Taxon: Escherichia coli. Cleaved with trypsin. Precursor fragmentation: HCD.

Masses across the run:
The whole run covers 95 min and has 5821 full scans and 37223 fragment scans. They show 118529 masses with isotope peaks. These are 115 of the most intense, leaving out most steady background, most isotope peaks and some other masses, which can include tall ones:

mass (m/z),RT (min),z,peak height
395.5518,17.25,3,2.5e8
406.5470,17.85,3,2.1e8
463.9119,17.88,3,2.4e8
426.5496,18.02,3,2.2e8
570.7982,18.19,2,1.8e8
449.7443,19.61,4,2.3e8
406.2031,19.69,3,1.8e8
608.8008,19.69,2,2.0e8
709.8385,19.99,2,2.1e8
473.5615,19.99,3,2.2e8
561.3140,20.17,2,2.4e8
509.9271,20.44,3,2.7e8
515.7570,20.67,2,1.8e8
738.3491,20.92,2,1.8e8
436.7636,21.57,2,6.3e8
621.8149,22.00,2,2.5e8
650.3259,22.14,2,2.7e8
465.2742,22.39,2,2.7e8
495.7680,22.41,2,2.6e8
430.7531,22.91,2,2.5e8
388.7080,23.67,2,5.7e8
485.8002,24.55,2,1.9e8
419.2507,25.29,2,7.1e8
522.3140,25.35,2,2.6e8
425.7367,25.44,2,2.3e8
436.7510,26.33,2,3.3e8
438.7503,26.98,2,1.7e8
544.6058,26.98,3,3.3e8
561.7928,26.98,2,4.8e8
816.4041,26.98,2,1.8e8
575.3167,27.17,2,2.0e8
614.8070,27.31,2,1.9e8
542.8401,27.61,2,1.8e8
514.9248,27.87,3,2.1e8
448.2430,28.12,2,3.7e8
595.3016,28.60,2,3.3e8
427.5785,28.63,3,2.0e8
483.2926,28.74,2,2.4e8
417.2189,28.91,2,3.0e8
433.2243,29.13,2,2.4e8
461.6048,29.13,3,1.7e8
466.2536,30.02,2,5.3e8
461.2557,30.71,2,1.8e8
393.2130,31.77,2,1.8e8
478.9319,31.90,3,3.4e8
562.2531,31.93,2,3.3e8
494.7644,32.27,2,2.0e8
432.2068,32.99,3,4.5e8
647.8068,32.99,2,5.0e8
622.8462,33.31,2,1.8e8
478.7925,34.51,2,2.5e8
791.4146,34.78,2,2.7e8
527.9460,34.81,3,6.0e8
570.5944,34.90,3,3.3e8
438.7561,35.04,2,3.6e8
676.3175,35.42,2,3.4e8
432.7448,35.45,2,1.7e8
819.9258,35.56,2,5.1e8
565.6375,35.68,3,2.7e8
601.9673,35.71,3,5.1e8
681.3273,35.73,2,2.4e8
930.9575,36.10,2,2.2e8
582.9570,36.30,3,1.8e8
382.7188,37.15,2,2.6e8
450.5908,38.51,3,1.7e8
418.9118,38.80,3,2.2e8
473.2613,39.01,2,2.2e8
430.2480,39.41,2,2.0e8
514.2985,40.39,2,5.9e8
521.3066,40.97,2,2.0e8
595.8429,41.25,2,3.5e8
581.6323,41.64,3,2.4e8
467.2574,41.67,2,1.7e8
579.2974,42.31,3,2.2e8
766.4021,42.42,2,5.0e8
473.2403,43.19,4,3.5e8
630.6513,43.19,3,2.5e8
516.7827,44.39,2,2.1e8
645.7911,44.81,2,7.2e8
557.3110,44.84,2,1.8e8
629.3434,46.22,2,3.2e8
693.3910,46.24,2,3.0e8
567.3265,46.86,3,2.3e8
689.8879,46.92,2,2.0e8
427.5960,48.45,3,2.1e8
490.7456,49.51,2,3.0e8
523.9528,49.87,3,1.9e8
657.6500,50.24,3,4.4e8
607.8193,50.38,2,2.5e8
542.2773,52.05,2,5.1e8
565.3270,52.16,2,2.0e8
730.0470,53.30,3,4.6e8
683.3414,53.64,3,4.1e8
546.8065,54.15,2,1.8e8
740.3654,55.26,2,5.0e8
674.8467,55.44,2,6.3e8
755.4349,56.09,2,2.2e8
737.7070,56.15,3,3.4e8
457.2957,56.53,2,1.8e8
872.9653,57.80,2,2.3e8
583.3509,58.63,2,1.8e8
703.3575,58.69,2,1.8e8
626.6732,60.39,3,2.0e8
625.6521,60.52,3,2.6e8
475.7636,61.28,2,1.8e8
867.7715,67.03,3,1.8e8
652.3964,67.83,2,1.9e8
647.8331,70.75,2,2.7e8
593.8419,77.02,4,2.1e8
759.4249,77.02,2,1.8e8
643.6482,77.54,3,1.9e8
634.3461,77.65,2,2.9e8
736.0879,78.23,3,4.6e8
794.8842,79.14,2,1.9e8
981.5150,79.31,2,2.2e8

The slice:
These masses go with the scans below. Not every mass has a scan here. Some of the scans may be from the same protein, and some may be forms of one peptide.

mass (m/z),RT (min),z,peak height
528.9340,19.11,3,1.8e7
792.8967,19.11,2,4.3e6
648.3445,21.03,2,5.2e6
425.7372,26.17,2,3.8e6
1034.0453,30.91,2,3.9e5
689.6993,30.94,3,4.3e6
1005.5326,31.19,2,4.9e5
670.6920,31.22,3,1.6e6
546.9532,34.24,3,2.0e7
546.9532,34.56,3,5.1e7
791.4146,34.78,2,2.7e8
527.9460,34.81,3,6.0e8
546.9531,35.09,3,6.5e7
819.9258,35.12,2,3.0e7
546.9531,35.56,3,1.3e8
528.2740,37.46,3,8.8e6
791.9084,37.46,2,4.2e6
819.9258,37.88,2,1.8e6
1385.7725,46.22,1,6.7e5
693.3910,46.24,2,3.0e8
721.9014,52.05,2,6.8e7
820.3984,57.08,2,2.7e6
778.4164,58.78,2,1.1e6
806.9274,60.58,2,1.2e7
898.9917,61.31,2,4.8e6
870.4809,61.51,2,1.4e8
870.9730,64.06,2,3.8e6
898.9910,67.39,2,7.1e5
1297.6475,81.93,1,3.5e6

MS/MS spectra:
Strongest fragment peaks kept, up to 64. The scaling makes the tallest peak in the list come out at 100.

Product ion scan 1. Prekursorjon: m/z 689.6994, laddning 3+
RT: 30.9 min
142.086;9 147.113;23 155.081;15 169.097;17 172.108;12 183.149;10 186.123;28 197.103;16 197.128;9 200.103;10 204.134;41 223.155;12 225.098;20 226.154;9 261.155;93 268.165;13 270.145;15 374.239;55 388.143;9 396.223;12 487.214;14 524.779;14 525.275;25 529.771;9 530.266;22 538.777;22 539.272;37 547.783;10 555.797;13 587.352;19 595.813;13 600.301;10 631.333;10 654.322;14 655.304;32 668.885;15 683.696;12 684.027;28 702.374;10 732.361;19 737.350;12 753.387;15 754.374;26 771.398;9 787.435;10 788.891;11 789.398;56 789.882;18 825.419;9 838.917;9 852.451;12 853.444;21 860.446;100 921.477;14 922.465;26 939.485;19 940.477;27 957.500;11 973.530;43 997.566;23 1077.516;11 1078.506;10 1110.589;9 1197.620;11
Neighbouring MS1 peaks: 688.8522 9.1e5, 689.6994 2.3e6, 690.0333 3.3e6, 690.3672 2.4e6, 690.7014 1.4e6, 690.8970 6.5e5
Putative IDs: {"QATK[Carbamidomethyl]GEVVSHIASDNVLGGK": "tentative", "[Carbamidomethyl]-QATKGEVVSHIASDNVLGGK": "doubtful", "QATKGE[Carbamidomethyl]VVSHIASDNVLGGK": "doubtful"}
These differ only in where the modification sits.
Explained peaks under the best match: 147.113 y1 | 172.108 a2 | 186.123 y2-18 | 197.103 int(SH-28) | 200.103 b2 | 204.134 y2 | 225.098 int(SH) | 261.155 y3 | 374.239 y4 | 388.143 int(ASDN) | 525.275 b5-18 | 538.777 b10-18^2 | 539.272 b10-17^2 | 547.783 b10^2 | 555.797 y11^2 | 587.352 y6 | 595.813 b11-17^2 | 631.333 b12-17^2 | 654.322 b6-18 | 655.304 b6-17 | 683.696 precursor-18^3 | 684.027 precursor-17^3 | 702.374 y7 | 732.361 b14-17^2 | 753.387 b7-18 | 754.374 b7-17 | 771.398 b7 | 788.891 b15-18^2 | 838.917 b16-17^2 | 852.451 b8-18 | 853.444 b8-17 | 860.446 y9 | 939.485 b9-18 | 940.477 b9-17 | 957.500 b9 | 973.530 y10 | 1110.589 y11 | 1197.620 y12

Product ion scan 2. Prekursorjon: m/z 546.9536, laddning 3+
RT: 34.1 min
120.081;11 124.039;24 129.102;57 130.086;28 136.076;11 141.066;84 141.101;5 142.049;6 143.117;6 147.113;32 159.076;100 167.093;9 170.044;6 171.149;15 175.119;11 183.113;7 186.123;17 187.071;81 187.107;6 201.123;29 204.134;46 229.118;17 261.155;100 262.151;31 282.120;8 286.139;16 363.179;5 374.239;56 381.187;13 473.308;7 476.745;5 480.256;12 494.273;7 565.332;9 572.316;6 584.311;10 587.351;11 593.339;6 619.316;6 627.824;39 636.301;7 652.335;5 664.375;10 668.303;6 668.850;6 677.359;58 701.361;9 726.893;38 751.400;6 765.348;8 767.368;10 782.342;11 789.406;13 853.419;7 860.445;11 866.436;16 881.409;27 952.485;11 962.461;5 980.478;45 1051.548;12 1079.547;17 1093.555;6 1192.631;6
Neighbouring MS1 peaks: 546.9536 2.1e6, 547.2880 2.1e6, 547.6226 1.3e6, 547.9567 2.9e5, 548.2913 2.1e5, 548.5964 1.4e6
Putative IDs: {"GEVVSH[Carbamidomethyl]IASDNVLGGK": "leaning"}
Explained peaks: 129.102 y1-18 | 130.086 y1-17 | 147.113 y1 | 159.076 a2 | 186.123 y2-18 | 187.071 b2 | 187.107 y2-17 | 201.123 int(EV-28) | 204.134 y2 | 229.118 int(EV) | 261.155 y3 | 282.120 int(SH[Carbamidomethyl]) | 286.139 b3 | 363.179 int(VSH[Carbamidomethyl]-18) | 374.239 y4 | 381.187 int(VSH[Carbamidomethyl]) | 473.308 y5 | 480.256 int(VVSH[Carbamidomethyl]) | 494.273 int(VSH[Carbamidomethyl]I) | 584.311 y11^2 | 587.351 y6 | 619.316 y12-17^2 | 627.824 y12^2 | 668.850 y13-17^2 | 677.359 y13^2 | 726.893 y14^2 | 789.406 y8 | 860.445 y9

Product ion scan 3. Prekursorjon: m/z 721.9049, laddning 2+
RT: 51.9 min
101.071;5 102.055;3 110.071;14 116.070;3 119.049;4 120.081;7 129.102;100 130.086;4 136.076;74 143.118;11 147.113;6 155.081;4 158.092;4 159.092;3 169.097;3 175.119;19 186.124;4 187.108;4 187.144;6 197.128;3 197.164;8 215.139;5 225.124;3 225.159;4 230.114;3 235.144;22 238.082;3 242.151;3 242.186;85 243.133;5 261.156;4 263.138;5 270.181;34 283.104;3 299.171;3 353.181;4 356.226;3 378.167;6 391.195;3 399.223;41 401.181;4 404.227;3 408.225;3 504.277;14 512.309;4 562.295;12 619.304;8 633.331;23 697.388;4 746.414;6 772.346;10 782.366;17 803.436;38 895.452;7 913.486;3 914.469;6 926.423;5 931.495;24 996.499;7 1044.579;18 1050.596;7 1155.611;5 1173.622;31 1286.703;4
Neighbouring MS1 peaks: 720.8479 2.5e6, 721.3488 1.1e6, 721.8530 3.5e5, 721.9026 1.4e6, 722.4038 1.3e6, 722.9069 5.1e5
Putative IDs: {"[Carbamidomethyl]-VIELQGIAGTSAAR": "fairly confident"}
Explained peaks: 101.071 imm(Q) | 102.055 imm(E) | 129.102 a1 | 158.092 y1-17 | 175.119 y1 | 215.139 int(IE-28) | 225.124 int(IE-18) | 230.114 int(AGT) | 242.151 int(LQ) | 242.186 a2 | 243.133 int(IE) | 270.181 b2 | 299.171 int(LQG) | 399.223 b3 | 404.227 y4 | 512.309 b4 | 562.295 y6 | 633.331 y7 | 697.388 b6 | 746.414 y8 | 803.436 y9 | 913.486 y10-18 | 914.469 y10-17 | 931.495 y10 | 1044.579 y11 | 1155.611 y12-18 | 1173.622 y12 | 1286.703 y13

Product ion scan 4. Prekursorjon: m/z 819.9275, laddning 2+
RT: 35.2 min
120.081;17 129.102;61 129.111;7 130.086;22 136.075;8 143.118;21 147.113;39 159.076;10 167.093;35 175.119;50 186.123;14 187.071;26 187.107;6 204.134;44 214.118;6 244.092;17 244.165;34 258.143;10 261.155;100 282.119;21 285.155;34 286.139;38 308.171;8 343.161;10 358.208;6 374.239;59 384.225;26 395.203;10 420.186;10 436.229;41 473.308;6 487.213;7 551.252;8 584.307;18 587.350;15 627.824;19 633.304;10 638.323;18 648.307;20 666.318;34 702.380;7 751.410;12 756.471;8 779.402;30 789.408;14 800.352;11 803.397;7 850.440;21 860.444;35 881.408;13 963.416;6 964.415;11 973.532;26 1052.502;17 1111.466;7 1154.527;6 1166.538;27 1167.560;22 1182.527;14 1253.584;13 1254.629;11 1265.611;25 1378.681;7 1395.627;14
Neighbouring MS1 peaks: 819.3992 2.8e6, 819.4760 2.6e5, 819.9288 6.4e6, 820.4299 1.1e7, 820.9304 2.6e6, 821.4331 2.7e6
Putative IDs: {"GEVVSH[Carbamidomethyl]IASDNVLGGK": "fairly confident"}
Explained peaks: 129.102 y1-18 | 130.086 y1-17 | 147.113 y1 | 159.076 a2 | 186.123 y2-18 | 187.071 b2 | 187.107 y2-17 | 204.134 y2 | 214.118 int(NV) | 258.143 a3 | 261.155 y3 | 282.119 int(SH[Carbamidomethyl]) | 286.139 b3 | 308.171 int(H[Carbamidomethyl]I) | 374.239 y4 | 384.225 int(NVLG) | 395.203 y8^2 | 473.308 y5 | 584.307 y11^2 | 587.350 y6 | 627.824 y12^2 | 633.304 b12^2 | 638.323 a6 | 648.307 b6-18 | 666.318 b6 | 702.380 y7 | 751.410 a7 | 779.402 b7 | 789.408 y8 | 850.440 b8 | 860.444 y9 | 973.532 y10 | 1052.502 b10 | 1166.538 b11 | 1254.629 y12 | 1265.611 b12 | 1378.681 b13

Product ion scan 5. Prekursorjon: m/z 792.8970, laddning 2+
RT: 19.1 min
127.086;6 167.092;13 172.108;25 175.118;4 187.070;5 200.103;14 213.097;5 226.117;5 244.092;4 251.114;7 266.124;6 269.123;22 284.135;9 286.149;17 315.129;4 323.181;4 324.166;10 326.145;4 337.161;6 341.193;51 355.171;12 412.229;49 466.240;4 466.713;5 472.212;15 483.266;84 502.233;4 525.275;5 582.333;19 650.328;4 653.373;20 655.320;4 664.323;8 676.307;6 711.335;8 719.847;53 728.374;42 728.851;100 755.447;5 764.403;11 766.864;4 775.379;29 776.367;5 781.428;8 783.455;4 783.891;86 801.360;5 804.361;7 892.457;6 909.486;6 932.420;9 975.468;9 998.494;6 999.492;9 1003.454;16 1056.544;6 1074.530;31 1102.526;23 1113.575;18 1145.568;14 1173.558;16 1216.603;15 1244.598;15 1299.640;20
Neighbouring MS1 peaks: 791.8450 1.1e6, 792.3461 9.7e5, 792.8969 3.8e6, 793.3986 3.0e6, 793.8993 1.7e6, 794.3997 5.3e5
Putative IDs: {"ERGEGFQQAVAAH[Carbamidomethyl]K": "fairly confident"}
Explained peaks: 172.108 int(QA-28) | 187.070 int(GE) | 200.103 int(QA) | 244.092 int(GEG) | 266.124 int(AH[Carbamidomethyl]) | 269.123 b2-17 | 286.149 b2 | 323.181 y2-18 | 324.166 y2-17 | 326.145 b3-17 | 337.161 int(AAH[Carbamidomethyl]) | 341.193 y2 | 412.229 y3 | 466.240 y4-17 | 466.713 b8^2 | 472.212 b4 | 483.266 y4 | 502.233 b9^2 | 582.333 y5 | 650.328 y12^2 | 653.373 y6 | 676.307 b6 | 711.335 b13-17^2 | 719.847 b13^2 | 728.374 y13^2 | 764.403 y7-17 | 776.367 a7 | 781.428 y7 | 783.891 precursor-18^2 | 804.361 b7 | 892.457 y8-17 | 909.486 y8 | 932.420 b8 | 975.468 a9 | 1003.454 b9 | 1074.530 a10 | 1102.526 b10 | 1113.575 y10 | 1145.568 a11 | 1173.558 b11 | 1216.603 a12 | 1244.598 b12 | 1299.640 y12

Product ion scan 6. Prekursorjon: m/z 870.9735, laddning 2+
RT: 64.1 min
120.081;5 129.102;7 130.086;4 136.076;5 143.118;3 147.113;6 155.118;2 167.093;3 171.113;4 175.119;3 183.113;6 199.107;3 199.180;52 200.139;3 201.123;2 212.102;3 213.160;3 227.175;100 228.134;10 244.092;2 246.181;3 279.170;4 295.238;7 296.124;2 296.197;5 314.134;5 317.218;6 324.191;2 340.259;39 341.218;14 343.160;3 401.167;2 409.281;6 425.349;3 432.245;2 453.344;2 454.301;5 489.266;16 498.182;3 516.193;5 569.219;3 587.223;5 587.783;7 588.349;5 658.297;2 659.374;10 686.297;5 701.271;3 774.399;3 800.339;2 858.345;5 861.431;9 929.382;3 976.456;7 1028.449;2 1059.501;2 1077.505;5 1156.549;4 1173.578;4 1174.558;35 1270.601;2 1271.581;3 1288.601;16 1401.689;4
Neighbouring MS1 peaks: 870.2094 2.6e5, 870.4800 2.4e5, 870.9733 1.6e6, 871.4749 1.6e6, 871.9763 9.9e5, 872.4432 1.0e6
Putative IDs: {"ILLINPTDSDAVGN[Deamidated]AVK": "confident"}
Explained peaks: 129.102 y1-18 | 130.086 y1-17 | 143.118 int(AV-28) | 147.113 y1 | 171.113 int(AV) | 199.107 int(PT) | 199.180 a2 | 200.139 int(IN-28) | 212.102 int(NP) | 227.175 b2 | 228.134 int(IN) | 244.092 int(GN[Deamidated]A) | 246.181 y2 | 296.124 int(PTD-18) | 314.134 int(PTD) | 317.218 y3 | 340.259 b3 | 341.218 int(LIN) | 343.160 int(DAVG) | 401.167 int(PTDS) | 425.349 a4 | 432.245 y4 | 453.344 b4 | 454.301 int(LLIN) | 489.266 y5 | 516.193 int(PTDSD) | 587.783 y12^2 | 659.374 y7 | 774.399 y8 | 861.431 y9 | 976.456 y10 | 1059.501 y11-18 | 1077.505 y11 | 1156.549 y12-18 | 1174.558 y12 | 1270.601 y13-18 | 1271.581 y13-17 | 1288.601 y13 | 1401.689 y14

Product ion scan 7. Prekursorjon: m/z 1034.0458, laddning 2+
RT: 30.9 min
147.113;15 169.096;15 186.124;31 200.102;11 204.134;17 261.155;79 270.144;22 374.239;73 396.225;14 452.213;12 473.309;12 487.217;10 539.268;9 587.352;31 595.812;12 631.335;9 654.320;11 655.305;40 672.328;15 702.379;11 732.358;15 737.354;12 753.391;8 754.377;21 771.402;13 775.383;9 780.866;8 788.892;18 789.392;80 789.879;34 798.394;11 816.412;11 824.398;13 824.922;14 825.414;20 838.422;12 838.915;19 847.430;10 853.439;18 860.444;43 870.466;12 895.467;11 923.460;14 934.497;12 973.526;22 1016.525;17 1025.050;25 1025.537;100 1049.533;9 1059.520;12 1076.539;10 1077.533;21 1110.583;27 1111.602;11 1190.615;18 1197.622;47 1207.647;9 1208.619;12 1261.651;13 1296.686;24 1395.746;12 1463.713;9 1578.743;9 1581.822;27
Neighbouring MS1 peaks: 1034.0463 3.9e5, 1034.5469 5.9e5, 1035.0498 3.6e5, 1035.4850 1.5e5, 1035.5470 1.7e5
Compared with scan 4, this peptide measures about 428.24 Da heavier. Shared peaks include scan 4's y2, y3, y4, y5, y6, y7, y9 and y10. Moved by the same mass, divided by the ion's charge: scan 4's b7 to 1207.647 (b11 here), b12^2 to 847.430 (b16^2 here).
Putative IDs: {"QATK[Carbamidomethyl]GEVVSHIASDNVLGGK": "leaning"}
Explained peaks: 147.113 y1 | 186.124 y2-18 | 200.102 b2 | 204.134 y2 | 261.155 y3 | 374.239 y4 | 473.309 y5 | 539.268 b10-17^2 | 587.352 y6 | 595.812 b11-17^2 | 631.335 b12-17^2 | 654.320 b6-18 | 655.305 b6-17 | 672.328 b6 | 702.379 y7 | 732.358 b14-17^2 | 753.391 b7-18 | 754.377 b7-17 | 771.402 b7 | 788.892 b15-18^2 | 789.392 b15-17^2 | 838.422 b16-18^2 | 838.915 b16-17^2 | 847.430 b16^2 | 853.439 b8-17 | 860.444 y9 | 870.466 b8 | 895.467 b17-17^2 | 923.460 b18-18^2 | 934.497 y18^2 | 973.526 y10 | 1025.050 precursor-18^2 | 1025.537 precursor-17^2 | 1076.539 b10-18 | 1077.533 b10-17 | 1110.583 y11 | 1190.615 b11-17 | 1197.622 y12 | 1207.647 b11 | 1261.651 b12-17 | 1296.686 y13 | 1395.746 y14 | 1463.713 b14-17 | 1581.822 y16

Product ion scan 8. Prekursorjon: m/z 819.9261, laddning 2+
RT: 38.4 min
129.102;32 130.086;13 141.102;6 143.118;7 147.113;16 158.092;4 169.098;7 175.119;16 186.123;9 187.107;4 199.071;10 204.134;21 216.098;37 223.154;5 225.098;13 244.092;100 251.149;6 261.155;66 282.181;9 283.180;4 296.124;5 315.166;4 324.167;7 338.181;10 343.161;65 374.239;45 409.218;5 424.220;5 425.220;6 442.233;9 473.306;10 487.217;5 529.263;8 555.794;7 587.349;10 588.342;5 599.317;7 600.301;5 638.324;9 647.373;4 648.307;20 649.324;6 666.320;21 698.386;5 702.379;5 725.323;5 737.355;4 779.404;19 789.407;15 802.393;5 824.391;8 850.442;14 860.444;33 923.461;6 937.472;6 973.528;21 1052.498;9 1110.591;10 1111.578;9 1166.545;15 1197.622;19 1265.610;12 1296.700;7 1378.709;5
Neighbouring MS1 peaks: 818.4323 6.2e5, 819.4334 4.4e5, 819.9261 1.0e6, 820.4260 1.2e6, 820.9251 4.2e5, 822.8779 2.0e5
Same precursor as scan 4, but 3 min later. A modification may sit on another residue here, which would move the fragments between the two sites. Shared peaks include scan 4's y3, y4, y5, y6, y7, y8, y9 and y10.
Putative IDs: {"[Carbamidomethyl]-GEVVSHIASDNVLGGK": "leaning", "GE[Carbamidomethyl]VVSHIASDNVLGGK": "doubtful"}
These differ only in where the modification sits.
Explained peaks under the best match: 129.102 y1-18 | 130.086 y1-17 | 147.113 y1 | 186.123 y2-18 | 187.107 y2-17 | 204.134 y2 | 216.098 a2 | 223.154 int(HI-28) | 225.098 int(SH) | 244.092 b2 | 251.149 int(HI) | 261.155 y3 | 315.166 a3 | 324.167 int(VSH) | 338.181 int(SHI) | 343.161 b3 | 374.239 y4 | 409.218 int(SHIA) | 424.220 b4-18 | 442.233 b4 | 473.306 y5 | 529.263 b5 | 555.794 y11^2 | 587.349 y6 | 599.317 y12^2 | 638.324 a6 | 648.307 b6-18 | 666.320 b6 | 698.386 y14^2 | 702.379 y7 | 779.404 b7 | 789.407 y8 | 850.442 b8 | 860.444 y9 | 937.472 b9 | 973.528 y10 | 1052.498 b10 | 1110.591 y11 | 1166.545 b11 | 1197.622 y12 | 1265.610 b12 | 1296.700 y13 | 1378.709 b13

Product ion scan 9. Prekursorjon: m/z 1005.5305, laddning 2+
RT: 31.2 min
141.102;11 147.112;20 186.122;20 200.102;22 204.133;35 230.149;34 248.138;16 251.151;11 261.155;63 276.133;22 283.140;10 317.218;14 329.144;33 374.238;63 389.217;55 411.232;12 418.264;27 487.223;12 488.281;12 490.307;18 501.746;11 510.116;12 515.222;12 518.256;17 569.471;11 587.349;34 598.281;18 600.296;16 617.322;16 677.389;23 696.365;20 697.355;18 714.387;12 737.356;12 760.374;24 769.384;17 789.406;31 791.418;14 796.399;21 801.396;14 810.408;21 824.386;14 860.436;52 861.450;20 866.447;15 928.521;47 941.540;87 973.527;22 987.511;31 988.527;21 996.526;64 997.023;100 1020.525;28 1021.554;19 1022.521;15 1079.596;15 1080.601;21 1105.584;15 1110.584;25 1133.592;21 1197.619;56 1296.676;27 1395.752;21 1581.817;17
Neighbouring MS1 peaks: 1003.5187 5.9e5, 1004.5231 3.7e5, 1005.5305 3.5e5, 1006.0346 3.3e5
Relative to scan 4, this peptide measures about 371.21 Da heavier. Recurring here: that scan's y1, y2, y3, y4, y6, y8, y9 and y10.
Putative IDs: {"QATKGEVVSHIASDNVLGGK": "confident"}
Explained peaks: 147.112 y1 | 186.122 y2-18 | 200.102 b2 | 204.133 y2 | 230.149 int(TK) | 251.151 int(HI) | 261.155 y3 | 283.140 b3-18 | 329.144 int(DNV) | 374.238 y4 | 411.232 b4-18 | 587.349 y6 | 598.281 b6-17 | 696.365 b7-18 | 697.355 b7-17 | 760.374 b15-18^2 | 769.384 b15^2 | 789.406 y8 | 791.418 y16^2 | 810.408 b16-17^2 | 860.436 y9 | 866.447 b17-18^2 | 973.527 y10 | 996.526 precursor-18^2 | 997.023 precursor-17^2 | 1110.584 y11 | 1133.592 b11-17 | 1197.619 y12 | 1296.676 y13 | 1395.752 y14 | 1581.817 y16

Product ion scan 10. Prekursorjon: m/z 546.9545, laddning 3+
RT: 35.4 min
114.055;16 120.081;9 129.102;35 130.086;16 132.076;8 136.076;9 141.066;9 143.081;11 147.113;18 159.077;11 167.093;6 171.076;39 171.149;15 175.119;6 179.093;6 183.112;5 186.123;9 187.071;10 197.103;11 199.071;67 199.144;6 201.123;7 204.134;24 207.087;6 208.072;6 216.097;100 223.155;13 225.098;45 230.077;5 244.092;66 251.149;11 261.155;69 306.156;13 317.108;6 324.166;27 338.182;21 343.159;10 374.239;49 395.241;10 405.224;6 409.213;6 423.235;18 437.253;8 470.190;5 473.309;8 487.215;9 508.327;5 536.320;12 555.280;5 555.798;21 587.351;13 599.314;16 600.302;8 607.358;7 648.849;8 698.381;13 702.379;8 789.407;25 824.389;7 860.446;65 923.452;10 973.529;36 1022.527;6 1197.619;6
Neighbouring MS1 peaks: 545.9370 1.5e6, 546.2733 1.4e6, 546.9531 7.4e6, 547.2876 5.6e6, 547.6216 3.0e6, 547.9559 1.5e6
The same neutral mass as scan 4, in a different charge state and at about the same time. A modification may sit on another residue here, which would move the fragments between the two sites. Recurring here: scan 4's y3, y4, y5, y6, y7, y8, y9 and y10.
Putative IDs: {"[Carbamidomethyl]-GEVVSHIASDNVLGGK": "leaning", "GE[Carbamidomethyl]VVSHIASDNVLGGK": "doubtful"}
These differ only in where the modification sits.
Explained peaks under the best match: 129.102 y1-18 | 130.086 y1-17 | 141.066 int(AS-18) | 147.113 y1 | 159.077 int(AS) | 171.149 int(VV-28) | 186.123 y2-18 | 197.103 int(SH-28) | 199.144 int(VV) | 204.134 y2 | 207.087 int(SH-18) | 216.097 a2 | 223.155 int(HI-28) | 225.098 int(SH) | 230.077 int(DN) | 244.092 b2 | 251.149 int(HI) | 261.155 y3 | 306.156 int(VSH-18) | 317.108 int(SDN) | 324.166 int(VSH) | 338.182 int(SHI) | 343.159 b3 | 374.239 y4 | 423.235 int(VVSH) | 437.253 int(VSHI) | 473.309 y5 | 555.798 y11^2 | 587.351 y6 | 599.314 y12^2 | 648.849 y13^2 | 698.381 y14^2 | 702.379 y7 | 789.407 y8 | 860.446 y9 | 973.529 y10 | 1197.619 y12

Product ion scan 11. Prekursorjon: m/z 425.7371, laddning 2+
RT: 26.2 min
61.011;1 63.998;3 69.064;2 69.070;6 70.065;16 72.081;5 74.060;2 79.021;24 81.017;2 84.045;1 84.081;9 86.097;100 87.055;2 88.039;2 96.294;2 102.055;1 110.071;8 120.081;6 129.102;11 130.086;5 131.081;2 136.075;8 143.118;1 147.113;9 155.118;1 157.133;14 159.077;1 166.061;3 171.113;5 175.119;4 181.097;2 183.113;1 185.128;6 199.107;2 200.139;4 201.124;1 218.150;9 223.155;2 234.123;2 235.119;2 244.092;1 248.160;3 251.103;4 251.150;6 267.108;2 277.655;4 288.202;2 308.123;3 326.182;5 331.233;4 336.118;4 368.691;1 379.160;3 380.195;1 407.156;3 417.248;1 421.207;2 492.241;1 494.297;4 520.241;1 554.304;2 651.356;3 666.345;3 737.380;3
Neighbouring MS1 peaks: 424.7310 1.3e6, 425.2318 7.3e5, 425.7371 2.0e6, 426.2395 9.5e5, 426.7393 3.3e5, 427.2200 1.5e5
Putative IDs: {"IAGDYIAK": "confident"}
Explained peaks: 84.081 imm(K-17) | 86.097 imm(L/I) | 88.039 imm(D) | 129.102 y1-18 | 130.086 y1-17 | 136.075 imm(Y) | 147.113 y1 | 157.133 a2 | 185.128 b2 | 200.139 y2-18 | 201.124 y2-17 | 218.150 y2 | 244.092 int(AGD) | 331.233 y3 | 336.118 int(GDY) | 407.156 int(AGDY) | 492.241 a5 | 494.297 y4 | 520.241 b5 | 666.345 y6 | 737.380 y7

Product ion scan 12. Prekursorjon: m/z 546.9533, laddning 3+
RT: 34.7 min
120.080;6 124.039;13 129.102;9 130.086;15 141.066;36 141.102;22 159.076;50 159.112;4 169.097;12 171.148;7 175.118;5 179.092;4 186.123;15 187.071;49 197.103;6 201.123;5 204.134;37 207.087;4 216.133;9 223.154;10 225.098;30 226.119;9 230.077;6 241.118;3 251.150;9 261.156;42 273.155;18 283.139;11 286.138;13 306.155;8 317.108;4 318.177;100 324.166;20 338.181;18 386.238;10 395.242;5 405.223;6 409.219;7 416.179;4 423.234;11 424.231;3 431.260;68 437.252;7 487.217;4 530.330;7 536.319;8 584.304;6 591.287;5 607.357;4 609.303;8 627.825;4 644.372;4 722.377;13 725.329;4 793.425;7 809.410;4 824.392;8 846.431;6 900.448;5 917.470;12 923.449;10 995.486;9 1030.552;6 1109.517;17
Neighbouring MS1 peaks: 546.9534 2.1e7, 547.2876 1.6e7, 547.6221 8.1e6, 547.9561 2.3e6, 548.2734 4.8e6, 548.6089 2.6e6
Putative IDs: unidentified

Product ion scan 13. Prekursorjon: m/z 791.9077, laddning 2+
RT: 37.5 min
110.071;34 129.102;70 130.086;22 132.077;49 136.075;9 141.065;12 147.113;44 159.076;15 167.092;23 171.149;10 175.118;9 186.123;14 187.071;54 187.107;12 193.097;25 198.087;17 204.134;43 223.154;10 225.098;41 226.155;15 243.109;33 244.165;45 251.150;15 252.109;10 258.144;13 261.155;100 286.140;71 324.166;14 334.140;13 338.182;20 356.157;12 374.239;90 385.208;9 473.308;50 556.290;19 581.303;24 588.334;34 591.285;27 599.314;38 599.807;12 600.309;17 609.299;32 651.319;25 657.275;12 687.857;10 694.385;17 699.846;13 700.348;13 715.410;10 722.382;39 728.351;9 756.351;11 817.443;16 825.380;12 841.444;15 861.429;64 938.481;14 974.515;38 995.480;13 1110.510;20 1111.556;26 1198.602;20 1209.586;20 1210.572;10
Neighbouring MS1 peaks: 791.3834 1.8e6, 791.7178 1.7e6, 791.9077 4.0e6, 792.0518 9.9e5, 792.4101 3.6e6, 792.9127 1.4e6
Against scan 4, the neutral mass is about 56.04 Da lighter. The peaks in common include that scan's b2, b3, y1, y2, y3, y4 and y5. Shifted by that mass, divided by the ion's charge: that scan's b11 to 1110.510, y11^2 to 556.290, y12 to 1198.602, y12^2 to 599.807.
Putative IDs: {"GEVVSHIASDN[Deamidated]VLGGK": "confident"}
Explained peaks: 110.071 imm(H) | 129.102 y1-18 | 130.086 y1-17 | 147.113 y1 | 159.076 a2 | 186.123 y2-18 | 187.071 b2 | 187.107 y2-17 | 204.134 y2 | 223.154 int(HI-28) | 225.098 int(SH) | 251.150 int(HI) | 258.144 a3 | 261.155 y3 | 286.140 b3 | 324.166 int(VSH) | 338.182 int(SHI) | 374.239 y4 | 385.208 b4 | 473.308 y5 | 556.290 y11^2 | 581.303 a6 | 588.334 y6 | 591.285 b6-18 | 599.807 y12^2 | 600.309 y12^2 isotope | 609.299 b6 | 694.385 a7 | 722.382 b7 | 861.429 y9 | 974.515 y10 | 995.480 b10 | 1110.510 b11 | 1198.602 y12

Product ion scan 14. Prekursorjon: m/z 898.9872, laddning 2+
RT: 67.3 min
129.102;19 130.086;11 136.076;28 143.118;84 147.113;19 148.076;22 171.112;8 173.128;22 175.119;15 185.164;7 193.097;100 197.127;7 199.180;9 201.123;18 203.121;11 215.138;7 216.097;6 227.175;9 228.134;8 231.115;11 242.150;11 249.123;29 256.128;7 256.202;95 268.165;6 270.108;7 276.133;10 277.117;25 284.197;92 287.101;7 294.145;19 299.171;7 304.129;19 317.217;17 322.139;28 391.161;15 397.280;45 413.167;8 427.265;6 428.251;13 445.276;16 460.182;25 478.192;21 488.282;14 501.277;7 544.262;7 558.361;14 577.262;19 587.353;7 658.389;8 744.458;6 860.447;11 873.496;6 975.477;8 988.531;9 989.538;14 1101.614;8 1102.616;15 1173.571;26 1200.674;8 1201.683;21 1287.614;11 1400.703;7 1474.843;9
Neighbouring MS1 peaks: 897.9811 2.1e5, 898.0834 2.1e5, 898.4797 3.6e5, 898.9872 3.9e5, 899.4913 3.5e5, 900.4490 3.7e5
Against scan 6, this peptide measures about 56.03 Da heavier. Shared peaks include scan 6's y1 and y3. Moved by the same mass: scan 6's y4 to 488.282 (y5 here).
Putative IDs: {"[Carbamidomethyl]-ILLINPTDSDAVGNAVK": "fairly confident"}
Explained peaks: 129.102 y1-18 | 130.086 y1-17 | 143.118 a1 | 147.113 y1 | 171.112 b1 | 228.134 int(AVG) | 256.202 a2 | 284.197 b2 | 317.217 y3 | 397.280 b3 | 488.282 y5 | 587.353 y6 | 658.389 y7 | 860.447 y9 | 975.477 y10 | 1173.571 y12 | 1287.614 y13 | 1400.703 y14

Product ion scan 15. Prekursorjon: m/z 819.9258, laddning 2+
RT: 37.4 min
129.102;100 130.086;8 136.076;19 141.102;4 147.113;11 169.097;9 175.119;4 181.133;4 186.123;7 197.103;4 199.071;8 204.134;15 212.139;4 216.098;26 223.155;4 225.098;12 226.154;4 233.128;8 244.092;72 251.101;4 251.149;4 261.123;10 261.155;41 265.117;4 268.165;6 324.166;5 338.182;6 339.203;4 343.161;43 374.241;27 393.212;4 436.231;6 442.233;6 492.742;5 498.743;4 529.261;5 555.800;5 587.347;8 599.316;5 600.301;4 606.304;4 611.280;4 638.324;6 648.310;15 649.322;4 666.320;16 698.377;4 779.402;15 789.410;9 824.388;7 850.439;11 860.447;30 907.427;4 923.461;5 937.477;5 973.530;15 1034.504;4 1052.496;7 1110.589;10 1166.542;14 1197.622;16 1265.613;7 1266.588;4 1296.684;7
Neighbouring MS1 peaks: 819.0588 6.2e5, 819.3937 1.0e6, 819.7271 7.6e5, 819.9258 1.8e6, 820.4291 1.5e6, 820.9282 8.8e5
Same precursor as scan 4, but 2 min later. A modification may sit on another residue here, which would move the fragments between the two sites. The peaks in common include scan 4's y1, y2, y3, y4, y6, y8, y9 and y10.
Putative IDs: {"[Carbamidomethyl]-GEVVSHIASDNVLGGK": "leaning"}
Explained peaks: 129.102 y1-18 | 130.086 y1-17 | 147.113 y1 | 186.123 y2-18 | 197.103 int(SH-28) | 204.134 y2 | 216.098 a2 | 223.155 int(HI-28) | 225.098 int(SH) | 244.092 b2 | 251.149 int(HI) | 261.155 y3 | 324.166 int(VSH) | 338.182 int(SHI) | 343.161 b3 | 374.241 y4 | 442.233 b4 | 529.261 b5 | 555.800 y11^2 | 587.347 y6 | 599.316 y12^2 | 638.324 a6 | 648.310 b6-18 | 666.320 b6 | 698.377 y14^2 | 779.402 b7 | 789.410 y8 | 850.439 b8 | 860.447 y9 | 937.477 b9 | 973.530 y10 | 1052.496 b10 | 1110.589 y11 | 1166.542 b11 | 1197.622 y12 | 1265.613 b12 | 1296.684 y13

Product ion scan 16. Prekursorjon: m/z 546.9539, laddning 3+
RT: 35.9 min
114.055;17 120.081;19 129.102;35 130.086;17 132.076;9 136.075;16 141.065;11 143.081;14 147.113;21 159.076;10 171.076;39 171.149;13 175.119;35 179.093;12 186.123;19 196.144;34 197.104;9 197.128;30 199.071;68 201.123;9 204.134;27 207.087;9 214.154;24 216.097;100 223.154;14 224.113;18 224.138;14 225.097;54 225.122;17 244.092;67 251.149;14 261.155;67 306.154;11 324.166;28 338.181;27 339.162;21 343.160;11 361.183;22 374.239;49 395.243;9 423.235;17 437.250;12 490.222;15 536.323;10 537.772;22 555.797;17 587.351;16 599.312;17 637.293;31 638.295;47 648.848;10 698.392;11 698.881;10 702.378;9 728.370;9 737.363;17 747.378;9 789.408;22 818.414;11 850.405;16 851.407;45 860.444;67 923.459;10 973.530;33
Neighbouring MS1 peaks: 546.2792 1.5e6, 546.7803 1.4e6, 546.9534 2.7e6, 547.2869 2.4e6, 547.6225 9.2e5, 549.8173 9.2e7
Same neutral mass as scan 4, at another charge. A modification may sit on another residue here, which would move the fragments between the two sites. Recurring here: that scan's y2, y3, y4, y6, y7, y8, y9 and y10.
Putative IDs: {"[Carbamidomethyl]-GEVVSHIASDNVLGGK": "leaning", "GE[Carbamidomethyl]VVSHIASDNVLGGK": "doubtful"}
These differ only in where the modification sits.
Explained peaks under the best match: 129.102 y1-18 | 130.086 y1-17 | 147.113 y1 | 186.123 y2-18 | 204.134 y2 | 216.097 a2 | 244.092 b2 | 261.155 y3 | 306.154 int(VSH-18) | 324.166 int(VSH) | 338.181 int(SHI) | 343.160 b3 | 374.239 y4 | 423.235 int(VVSH) | 437.250 int(VSHI) | 555.797 y11^2 | 587.351 y6 | 599.312 y12^2 | 648.848 y13^2 | 702.378 y7 | 789.408 y8 | 860.444 y9 | 973.530 y10

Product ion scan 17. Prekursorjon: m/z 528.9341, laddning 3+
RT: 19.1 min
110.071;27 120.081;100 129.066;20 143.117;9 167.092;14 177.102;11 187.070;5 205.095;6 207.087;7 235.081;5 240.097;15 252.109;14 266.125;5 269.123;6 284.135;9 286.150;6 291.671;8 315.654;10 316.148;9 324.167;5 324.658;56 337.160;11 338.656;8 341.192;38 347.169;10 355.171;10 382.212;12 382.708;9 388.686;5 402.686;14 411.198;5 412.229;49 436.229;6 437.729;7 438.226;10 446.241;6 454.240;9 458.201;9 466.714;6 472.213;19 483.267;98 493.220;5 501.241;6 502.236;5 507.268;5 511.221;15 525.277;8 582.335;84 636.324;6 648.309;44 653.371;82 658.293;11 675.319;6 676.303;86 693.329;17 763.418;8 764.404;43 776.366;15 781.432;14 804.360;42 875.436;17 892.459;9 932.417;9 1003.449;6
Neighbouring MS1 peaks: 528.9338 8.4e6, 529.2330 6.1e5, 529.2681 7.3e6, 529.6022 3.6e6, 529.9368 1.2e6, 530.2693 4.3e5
The same neutral mass as scan 5, at another charge and at about the same time. Shared peaks include that scan's b9, b9^2, y2, y3, y4, y5, y6 and y7.
Putative IDs: {"ERGEGFQQAVAAH[Carbamidomethyl]K": "tentative", "ERGEGFQQAVAAHK[Carbamidomethyl]": "doubtful"}
These differ only in where the modification sits.
Explained peaks under the best match: 110.071 imm(H) | 120.081 imm(F) | 177.102 int(GF-28) | 187.070 int(GE) | 205.095 int(GF) | 266.125 int(AH[Carbamidomethyl]) | 269.123 b2-17 | 286.150 b2 | 291.671 y5^2 | 324.167 y2-17 | 337.160 int(AAH[Carbamidomethyl]) | 338.656 b6^2 | 341.192 y2 | 382.708 y7-17^2 | 402.686 b7^2 | 412.229 y3 | 436.229 int(VAAH[Carbamidomethyl]) | 458.201 b8-17^2 | 466.714 b8^2 | 472.213 b4 | 483.267 y4 | 502.236 b9^2 | 511.221 b5-18 | 582.335 y5 | 648.309 a6 | 653.371 y6 | 658.293 b6-18 | 676.303 b6 | 764.404 y7-17 | 776.366 a7 | 781.432 y7 | 804.360 b7 | 892.459 y8-17 | 932.417 b8 | 1003.449 b9

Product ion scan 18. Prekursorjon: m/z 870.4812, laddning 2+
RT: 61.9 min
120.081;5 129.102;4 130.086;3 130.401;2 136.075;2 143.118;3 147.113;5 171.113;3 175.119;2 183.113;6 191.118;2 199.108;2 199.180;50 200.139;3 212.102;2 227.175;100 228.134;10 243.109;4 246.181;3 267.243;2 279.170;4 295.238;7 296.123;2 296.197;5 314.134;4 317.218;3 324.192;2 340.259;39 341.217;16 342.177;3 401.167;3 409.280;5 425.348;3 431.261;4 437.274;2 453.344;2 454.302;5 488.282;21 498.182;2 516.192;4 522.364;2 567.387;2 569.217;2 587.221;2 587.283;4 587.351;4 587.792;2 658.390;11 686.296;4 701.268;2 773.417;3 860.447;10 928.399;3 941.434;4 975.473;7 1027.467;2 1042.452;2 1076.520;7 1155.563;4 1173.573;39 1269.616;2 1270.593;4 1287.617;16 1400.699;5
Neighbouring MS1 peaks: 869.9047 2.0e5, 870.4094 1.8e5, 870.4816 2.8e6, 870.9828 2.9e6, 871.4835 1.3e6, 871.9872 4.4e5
Compared with scan 14, the neutral mass is about 57.01 Da lighter. The peaks in common include that scan's y5, y6, y7, y9, y10, y12, y13 and y14. Shifted by that mass: scan 14's b3 to 340.259.
Putative IDs: {"ILLINPTDSDAVGNAVK": "confident"}
Explained peaks: 129.102 y1-18 | 130.086 y1-17 | 143.118 int(AV-28) | 147.113 y1 | 171.113 int(AV) | 199.108 int(PT) | 199.180 a2 | 200.139 int(IN-28) | 212.102 int(NP) | 227.175 b2 | 228.134 int(IN) | 243.109 int(GNA) | 246.181 y2 | 296.123 int(PTD-18) | 314.134 int(PTD) | 317.218 y3 | 340.259 b3 | 341.217 int(LIN) | 342.177 int(AVGN) | 401.167 int(PTDS) | 425.348 a4 | 431.261 y4 | 453.344 b4 | 454.302 int(LLIN) | 488.282 y5 | 516.192 int(PTDSD) | 567.387 b5 | 587.351 y6 | 658.390 y7 | 773.417 y8 | 860.447 y9 | 975.473 y10 | 1076.520 y11 | 1155.563 y12-18 | 1173.573 y12 | 1269.616 y13-18 | 1270.593 y13-17 | 1287.617 y13 | 1400.699 y14

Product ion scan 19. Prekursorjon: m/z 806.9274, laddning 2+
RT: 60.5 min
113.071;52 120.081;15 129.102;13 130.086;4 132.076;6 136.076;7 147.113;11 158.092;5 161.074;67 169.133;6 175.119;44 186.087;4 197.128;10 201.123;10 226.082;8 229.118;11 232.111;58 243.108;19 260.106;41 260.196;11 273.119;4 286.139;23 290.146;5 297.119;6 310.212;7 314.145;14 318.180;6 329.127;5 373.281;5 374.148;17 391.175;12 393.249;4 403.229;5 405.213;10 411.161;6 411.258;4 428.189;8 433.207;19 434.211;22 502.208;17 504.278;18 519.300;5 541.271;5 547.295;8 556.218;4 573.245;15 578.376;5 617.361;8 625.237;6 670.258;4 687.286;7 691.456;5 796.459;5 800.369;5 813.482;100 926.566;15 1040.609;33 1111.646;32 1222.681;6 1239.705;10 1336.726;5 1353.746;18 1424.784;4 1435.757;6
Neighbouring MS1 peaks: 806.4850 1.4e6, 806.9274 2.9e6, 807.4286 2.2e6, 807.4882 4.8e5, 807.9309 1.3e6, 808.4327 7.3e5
Putative IDs: {"[Carbamidomethyl]-MANQANIPVITLDR": "leaning", "M[Carbamidomethyl]ANQANIPVITLDR": "doubtful"}
These differ only in where the modification sits.
Explained peaks under the best match: 158.092 y1-17 | 161.074 a1 | 169.133 int(PV-28) | 175.119 y1 | 186.087 int(AN) | 197.128 int(PV) | 201.123 int(LD-28) | 229.118 int(LD) | 232.111 a2 | 243.108 int(NQ) | 260.106 b2 | 273.119 y2-17 | 290.146 y2 | 310.212 int(IPV) | 314.145 int(ANQ) | 374.148 b3 | 403.229 y3 | 411.258 int(PVIT) | 428.189 int(NQAN) | 502.208 b4 | 504.278 y4 | 556.218 b5-17 | 573.245 b5 | 617.361 y5 | 670.258 b6-17 | 687.286 b6 | 796.459 y7-17 | 800.369 b7 | 813.482 y7 | 926.566 y8 | 1040.609 y9 | 1111.646 y10 | 1222.681 y11-17 | 1239.705 y11 | 1336.726 y12-17 | 1353.746 y12 | 1424.784 y13

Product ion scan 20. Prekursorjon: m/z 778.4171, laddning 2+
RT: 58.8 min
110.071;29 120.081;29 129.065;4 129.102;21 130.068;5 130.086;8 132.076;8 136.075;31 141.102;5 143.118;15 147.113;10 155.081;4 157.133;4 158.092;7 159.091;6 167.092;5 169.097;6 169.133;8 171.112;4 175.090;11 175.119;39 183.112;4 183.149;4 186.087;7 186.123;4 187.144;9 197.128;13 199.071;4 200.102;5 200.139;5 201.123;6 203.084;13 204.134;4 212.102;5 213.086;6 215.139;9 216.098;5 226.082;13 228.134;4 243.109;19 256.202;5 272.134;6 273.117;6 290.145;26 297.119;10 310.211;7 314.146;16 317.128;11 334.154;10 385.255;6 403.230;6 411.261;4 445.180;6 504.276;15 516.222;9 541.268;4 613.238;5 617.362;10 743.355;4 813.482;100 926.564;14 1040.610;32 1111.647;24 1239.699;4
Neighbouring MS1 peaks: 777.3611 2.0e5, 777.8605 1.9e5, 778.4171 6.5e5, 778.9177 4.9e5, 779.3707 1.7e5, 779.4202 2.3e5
Putative IDs: {"MANQANIPVITLDR": "confident"}
Explained peaks: 158.092 y1-17 | 169.133 int(PV-28) | 175.090 a2 | 175.119 y1 | 186.087 int(AN) | 187.144 int(IT-28) | 197.128 int(PV) | 200.102 int(QA) | 200.139 int(NI-28) | 203.084 b2 | 215.139 int(IT) | 228.134 int(NI) | 243.109 int(NQ) | 272.134 y2-18 | 273.117 y2-17 | 290.145 y2 | 310.211 int(IPV) | 314.146 int(ANQ) | 317.128 b3 | 403.230 y3 | 411.261 int(PVIT) | 445.180 b4 | 504.276 y4 | 516.222 b5 | 613.238 b6-17 | 617.362 y5 | 743.355 b7 | 813.482 y7 | 926.564 y8 | 1040.610 y9 | 1111.647 y10 | 1239.699 y11

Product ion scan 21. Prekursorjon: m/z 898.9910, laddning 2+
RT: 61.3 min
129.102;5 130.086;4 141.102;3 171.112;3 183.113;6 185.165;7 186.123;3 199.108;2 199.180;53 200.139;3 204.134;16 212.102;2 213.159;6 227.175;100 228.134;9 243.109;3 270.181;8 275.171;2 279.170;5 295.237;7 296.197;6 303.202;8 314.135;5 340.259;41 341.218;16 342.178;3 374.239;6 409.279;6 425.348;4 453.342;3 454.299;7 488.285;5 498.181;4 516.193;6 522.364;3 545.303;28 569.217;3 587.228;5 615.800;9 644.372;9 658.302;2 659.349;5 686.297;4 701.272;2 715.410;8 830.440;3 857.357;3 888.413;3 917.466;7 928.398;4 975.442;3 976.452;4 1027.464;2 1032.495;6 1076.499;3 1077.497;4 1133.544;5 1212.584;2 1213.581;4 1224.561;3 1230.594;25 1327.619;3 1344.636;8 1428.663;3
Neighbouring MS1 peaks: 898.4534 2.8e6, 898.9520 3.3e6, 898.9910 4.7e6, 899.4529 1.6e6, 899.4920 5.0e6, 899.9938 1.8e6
Putative IDs: no peptide assigned

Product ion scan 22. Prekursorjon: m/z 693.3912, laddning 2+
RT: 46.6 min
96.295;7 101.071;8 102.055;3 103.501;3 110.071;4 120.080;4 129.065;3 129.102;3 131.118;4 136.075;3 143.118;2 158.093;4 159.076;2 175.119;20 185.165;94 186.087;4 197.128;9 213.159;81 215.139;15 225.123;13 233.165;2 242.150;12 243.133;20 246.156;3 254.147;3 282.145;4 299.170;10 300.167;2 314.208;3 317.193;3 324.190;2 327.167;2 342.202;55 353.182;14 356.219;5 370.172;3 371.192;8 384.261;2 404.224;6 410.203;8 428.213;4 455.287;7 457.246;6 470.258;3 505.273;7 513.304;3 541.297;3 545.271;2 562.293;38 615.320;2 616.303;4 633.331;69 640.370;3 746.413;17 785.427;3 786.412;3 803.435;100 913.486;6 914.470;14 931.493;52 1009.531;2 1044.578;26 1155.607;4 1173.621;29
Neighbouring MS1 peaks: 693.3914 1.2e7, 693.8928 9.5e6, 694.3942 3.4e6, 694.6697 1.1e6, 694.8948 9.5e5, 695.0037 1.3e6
Compared with scan 3, the neutral mass is about 57.03 Da lighter. Recurring here: that scan's y4, y6, y7, y8, y9, y10, y11 and y12. Shifted by that mass: that scan's b2 to 213.159, b3 to 342.202, b4 to 455.287, b6 to 640.370.
Putative IDs: {"VIELQGIAGTSAAR": "confident"}
Explained peaks: 101.071 imm(Q) | 102.055 imm(E) | 129.065 int(AG) | 158.093 y1-17 | 159.076 int(GT) | 175.119 y1 | 185.165 a2 | 186.087 int(QG) | 213.159 b2 | 215.139 int(IE-28) | 225.123 int(IE-18) | 242.150 int(LQ) | 243.133 int(IE) | 246.156 y2 | 299.170 int(LQG) | 300.167 y3-17 | 314.208 a3 | 317.193 y3 | 324.190 b3-18 | 342.202 b3 | 353.182 int(ELQ-18) | 356.219 int(IEL) | 371.192 int(ELQ) | 404.224 y4 | 428.213 int(ELQG) | 455.287 b4 | 457.246 y10-18^2 | 505.273 y5 | 545.271 y6-17 | 562.293 y6 | 615.320 y7-18 | 616.303 y7-17 | 633.331 y7 | 640.370 b6 | 746.413 y8 | 785.427 y9-18 | 786.412 y9-17 | 803.435 y9 | 913.486 y10-18 | 914.470 y10-17 | 931.493 y10 | 1044.578 y11 | 1155.607 y12-18 | 1173.621 y12

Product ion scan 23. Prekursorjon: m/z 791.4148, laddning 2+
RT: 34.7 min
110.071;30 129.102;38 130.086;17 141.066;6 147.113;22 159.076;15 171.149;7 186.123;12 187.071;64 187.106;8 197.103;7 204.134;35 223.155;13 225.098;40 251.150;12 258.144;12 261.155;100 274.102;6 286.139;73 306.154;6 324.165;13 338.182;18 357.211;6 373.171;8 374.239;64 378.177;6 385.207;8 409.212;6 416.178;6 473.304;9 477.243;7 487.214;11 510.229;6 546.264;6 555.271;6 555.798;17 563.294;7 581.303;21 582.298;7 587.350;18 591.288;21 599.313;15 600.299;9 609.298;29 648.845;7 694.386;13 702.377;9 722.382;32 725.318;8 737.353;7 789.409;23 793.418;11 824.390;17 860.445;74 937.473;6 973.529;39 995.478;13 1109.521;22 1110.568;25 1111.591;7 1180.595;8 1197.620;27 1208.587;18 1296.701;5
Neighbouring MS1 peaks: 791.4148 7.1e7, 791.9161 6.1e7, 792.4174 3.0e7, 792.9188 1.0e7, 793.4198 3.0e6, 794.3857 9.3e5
Against scan 4, this peptide measures about 57.03 Da lighter. Shared peaks include scan 4's y3, y4, y5, y6, y7, y8, y9 and y10. Moved by the same mass: that scan's b6 to 609.298, b7 to 722.382, b8 to 793.418, b10 to 995.478, b11 to 1109.521.
Putative IDs: {"GEVVSHIASDNVLGGK": "confident"}
Explained peaks: 110.071 imm(H) | 129.102 y1-18 | 130.086 y1-17 | 147.113 y1 | 159.076 a2 | 186.123 y2-18 | 187.071 b2 | 187.106 y2-17 | 197.103 int(SH-28) | 204.134 y2 | 223.155 int(HI-28) | 225.098 int(SH) | 251.150 int(HI) | 258.144 a3 | 261.155 y3 | 274.102 int(ASD) | 286.139 b3 | 306.154 int(VSH-18) | 324.165 int(VSH) | 338.182 int(SHI) | 357.211 y4-17 | 374.239 y4 | 385.207 b4 | 416.178 int(SDNV) | 473.304 y5 | 546.264 b11-18^2 | 555.798 y11^2 | 581.303 a6 | 587.350 y6 | 591.288 b6-18 | 599.313 y12^2 | 609.298 b6 | 648.845 y13^2 | 694.386 a7 | 702.377 y7 | 722.382 b7 | 789.409 y8 | 793.418 b8 | 860.445 y9 | 973.529 y10 | 995.478 b10 | 1109.521 b11 | 1180.595 y12-17 | 1197.620 y12 | 1208.587 b12

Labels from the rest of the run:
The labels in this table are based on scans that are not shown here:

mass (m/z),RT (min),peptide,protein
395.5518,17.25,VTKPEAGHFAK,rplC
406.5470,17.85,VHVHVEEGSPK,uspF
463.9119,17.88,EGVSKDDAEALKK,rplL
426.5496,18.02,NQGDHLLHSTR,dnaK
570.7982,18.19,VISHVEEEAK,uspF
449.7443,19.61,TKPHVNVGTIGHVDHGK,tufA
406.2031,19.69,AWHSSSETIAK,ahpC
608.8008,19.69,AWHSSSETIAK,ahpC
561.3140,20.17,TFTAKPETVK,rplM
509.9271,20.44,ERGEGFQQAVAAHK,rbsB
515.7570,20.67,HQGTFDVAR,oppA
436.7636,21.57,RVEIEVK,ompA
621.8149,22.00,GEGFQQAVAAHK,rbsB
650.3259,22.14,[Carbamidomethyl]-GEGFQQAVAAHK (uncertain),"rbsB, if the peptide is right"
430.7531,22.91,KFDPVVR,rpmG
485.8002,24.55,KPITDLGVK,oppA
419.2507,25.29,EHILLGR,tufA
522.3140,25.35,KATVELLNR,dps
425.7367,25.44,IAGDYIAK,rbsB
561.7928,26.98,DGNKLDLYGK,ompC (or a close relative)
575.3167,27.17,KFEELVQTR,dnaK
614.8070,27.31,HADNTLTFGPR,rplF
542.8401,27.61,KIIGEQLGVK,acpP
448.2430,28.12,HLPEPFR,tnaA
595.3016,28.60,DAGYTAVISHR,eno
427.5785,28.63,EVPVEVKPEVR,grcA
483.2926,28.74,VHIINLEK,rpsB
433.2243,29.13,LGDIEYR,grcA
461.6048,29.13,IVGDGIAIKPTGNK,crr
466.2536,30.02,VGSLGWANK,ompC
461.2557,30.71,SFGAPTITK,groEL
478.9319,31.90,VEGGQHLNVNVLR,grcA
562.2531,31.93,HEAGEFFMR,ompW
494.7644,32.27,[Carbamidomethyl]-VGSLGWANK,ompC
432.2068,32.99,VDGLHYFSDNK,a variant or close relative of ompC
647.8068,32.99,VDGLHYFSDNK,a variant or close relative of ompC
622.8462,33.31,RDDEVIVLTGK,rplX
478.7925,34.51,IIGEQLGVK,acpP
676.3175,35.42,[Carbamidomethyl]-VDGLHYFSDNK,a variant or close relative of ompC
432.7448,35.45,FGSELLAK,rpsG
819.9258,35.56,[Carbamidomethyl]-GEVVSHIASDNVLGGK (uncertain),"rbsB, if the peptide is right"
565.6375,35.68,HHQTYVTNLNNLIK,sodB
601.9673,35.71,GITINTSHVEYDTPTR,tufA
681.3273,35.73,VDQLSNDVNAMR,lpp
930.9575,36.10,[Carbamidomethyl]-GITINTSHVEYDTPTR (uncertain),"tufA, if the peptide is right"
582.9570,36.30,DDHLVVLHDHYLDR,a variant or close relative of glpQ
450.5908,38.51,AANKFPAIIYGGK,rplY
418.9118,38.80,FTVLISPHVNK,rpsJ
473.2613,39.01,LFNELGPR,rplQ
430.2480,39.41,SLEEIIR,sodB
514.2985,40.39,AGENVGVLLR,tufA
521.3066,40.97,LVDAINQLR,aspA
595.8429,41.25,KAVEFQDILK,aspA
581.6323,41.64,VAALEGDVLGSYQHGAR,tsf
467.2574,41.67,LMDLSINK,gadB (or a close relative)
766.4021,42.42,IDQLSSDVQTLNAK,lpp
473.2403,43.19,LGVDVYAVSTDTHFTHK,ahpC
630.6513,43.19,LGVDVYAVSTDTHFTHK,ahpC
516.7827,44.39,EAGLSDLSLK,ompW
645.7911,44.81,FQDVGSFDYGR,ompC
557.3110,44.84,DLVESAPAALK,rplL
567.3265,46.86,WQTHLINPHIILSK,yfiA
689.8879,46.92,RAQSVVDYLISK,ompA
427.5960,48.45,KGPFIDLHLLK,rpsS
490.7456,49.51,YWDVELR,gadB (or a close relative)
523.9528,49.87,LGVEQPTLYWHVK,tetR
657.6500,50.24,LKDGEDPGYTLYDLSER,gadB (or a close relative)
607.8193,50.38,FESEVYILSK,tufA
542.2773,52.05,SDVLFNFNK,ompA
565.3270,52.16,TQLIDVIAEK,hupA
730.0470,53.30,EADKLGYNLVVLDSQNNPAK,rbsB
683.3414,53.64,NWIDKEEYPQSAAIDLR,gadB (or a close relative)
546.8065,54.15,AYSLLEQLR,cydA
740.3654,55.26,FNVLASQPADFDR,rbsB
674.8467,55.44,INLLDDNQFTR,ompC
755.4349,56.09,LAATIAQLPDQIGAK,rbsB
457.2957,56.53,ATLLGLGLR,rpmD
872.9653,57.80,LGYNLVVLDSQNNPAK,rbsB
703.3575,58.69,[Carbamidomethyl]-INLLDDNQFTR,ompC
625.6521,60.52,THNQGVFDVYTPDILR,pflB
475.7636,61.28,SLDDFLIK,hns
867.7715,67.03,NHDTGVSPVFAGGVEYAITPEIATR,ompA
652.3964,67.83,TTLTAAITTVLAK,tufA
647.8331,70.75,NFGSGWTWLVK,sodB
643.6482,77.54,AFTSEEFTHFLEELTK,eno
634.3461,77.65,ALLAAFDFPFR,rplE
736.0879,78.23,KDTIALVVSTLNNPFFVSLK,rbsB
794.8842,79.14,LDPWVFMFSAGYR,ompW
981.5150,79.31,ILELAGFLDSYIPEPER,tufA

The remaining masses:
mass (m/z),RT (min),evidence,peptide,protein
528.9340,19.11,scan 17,ERGEGFQQAVAAH[Carbamidomethyl]K (uncertain),"rbsB, if the peptide is right"
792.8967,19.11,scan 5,ERGEGFQQAVAAH[Carbamidomethyl]K,rbsB
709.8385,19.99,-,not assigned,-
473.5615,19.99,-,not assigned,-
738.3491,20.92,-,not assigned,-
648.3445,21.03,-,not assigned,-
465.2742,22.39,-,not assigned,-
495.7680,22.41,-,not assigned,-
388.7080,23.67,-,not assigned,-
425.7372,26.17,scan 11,IAGDYIAK,rbsB
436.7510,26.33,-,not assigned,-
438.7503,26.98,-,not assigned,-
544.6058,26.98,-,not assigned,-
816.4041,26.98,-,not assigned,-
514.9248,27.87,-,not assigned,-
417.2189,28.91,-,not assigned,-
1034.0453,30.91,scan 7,QATK[Carbamidomethyl]GEVVSHIASDNVLGGK (uncertain),"rbsB, if the peptide is right"
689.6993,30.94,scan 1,QATK[Carbamidomethyl]GEVVSHIASDNVLGGK (uncertain),"rbsB, if the peptide is right"
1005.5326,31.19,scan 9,QATKGEVVSHIASDNVLGGK,rbsB
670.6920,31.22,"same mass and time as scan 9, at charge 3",QATKGEVVSHIASDNVLGGK,rbsB
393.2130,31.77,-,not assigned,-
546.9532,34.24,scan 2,GEVVSH[Carbamidomethyl]IASDNVLGGK (uncertain),"rbsB, if the peptide is right"
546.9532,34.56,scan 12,not assigned,-
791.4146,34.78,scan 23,GEVVSHIASDNVLGGK,rbsB
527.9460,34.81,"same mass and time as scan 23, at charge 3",GEVVSHIASDNVLGGK,rbsB
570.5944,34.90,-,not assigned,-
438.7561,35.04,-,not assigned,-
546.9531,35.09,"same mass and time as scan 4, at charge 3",GEVVSH[Carbamidomethyl]IASDNVLGGK,rbsB
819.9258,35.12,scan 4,GEVVSH[Carbamidomethyl]IASDNVLGGK,rbsB
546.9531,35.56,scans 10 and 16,[Carbamidomethyl]-GEVVSHIASDNVLGGK (uncertain),"rbsB, if the peptide is right"
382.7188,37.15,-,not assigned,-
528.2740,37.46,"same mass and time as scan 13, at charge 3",GEVVSHIASDN[Deamidated]VLGGK,rbsB
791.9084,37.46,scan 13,GEVVSHIASDN[Deamidated]VLGGK,rbsB
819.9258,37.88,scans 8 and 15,[Carbamidomethyl]-GEVVSHIASDNVLGGK (uncertain),"rbsB, if the peptide is right"
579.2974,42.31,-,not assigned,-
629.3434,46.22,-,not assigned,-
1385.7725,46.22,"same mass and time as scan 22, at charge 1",VIELQGIAGTSAAR,rbsB
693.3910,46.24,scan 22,VIELQGIAGTSAAR,rbsB
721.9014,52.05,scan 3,[Carbamidomethyl]-VIELQGIAGTSAAR,rbsB
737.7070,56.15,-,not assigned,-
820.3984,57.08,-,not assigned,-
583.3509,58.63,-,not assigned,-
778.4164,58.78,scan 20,MANQANIPVITLDR,rbsB
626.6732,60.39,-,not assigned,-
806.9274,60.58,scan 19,[Carbamidomethyl]-MANQANIPVITLDR (site uncertain),rbsB
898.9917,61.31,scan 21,not assigned,-
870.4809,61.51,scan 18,ILLINPTDSDAVGNAVK,rbsB
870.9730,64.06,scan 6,ILLINPTDSDAVGN[Deamidated]AVK,rbsB
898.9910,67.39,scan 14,[Carbamidomethyl]-ILLINPTDSDAVGNAVK,rbsB
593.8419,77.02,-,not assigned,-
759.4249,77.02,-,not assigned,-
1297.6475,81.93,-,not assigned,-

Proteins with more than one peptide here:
- Scans 3, 4, 5, 6, 9, 11, 13, 14, 18, 19, 20, 22 and 23: 7 peptides of Ribose import binding protein RbsB (rbsB, P02925). These scans cover residues 85-143 and 151-178 of its 296 residues. Scans 1, 2, 7, 8, 10, 15, 16 and 17 may belong here too.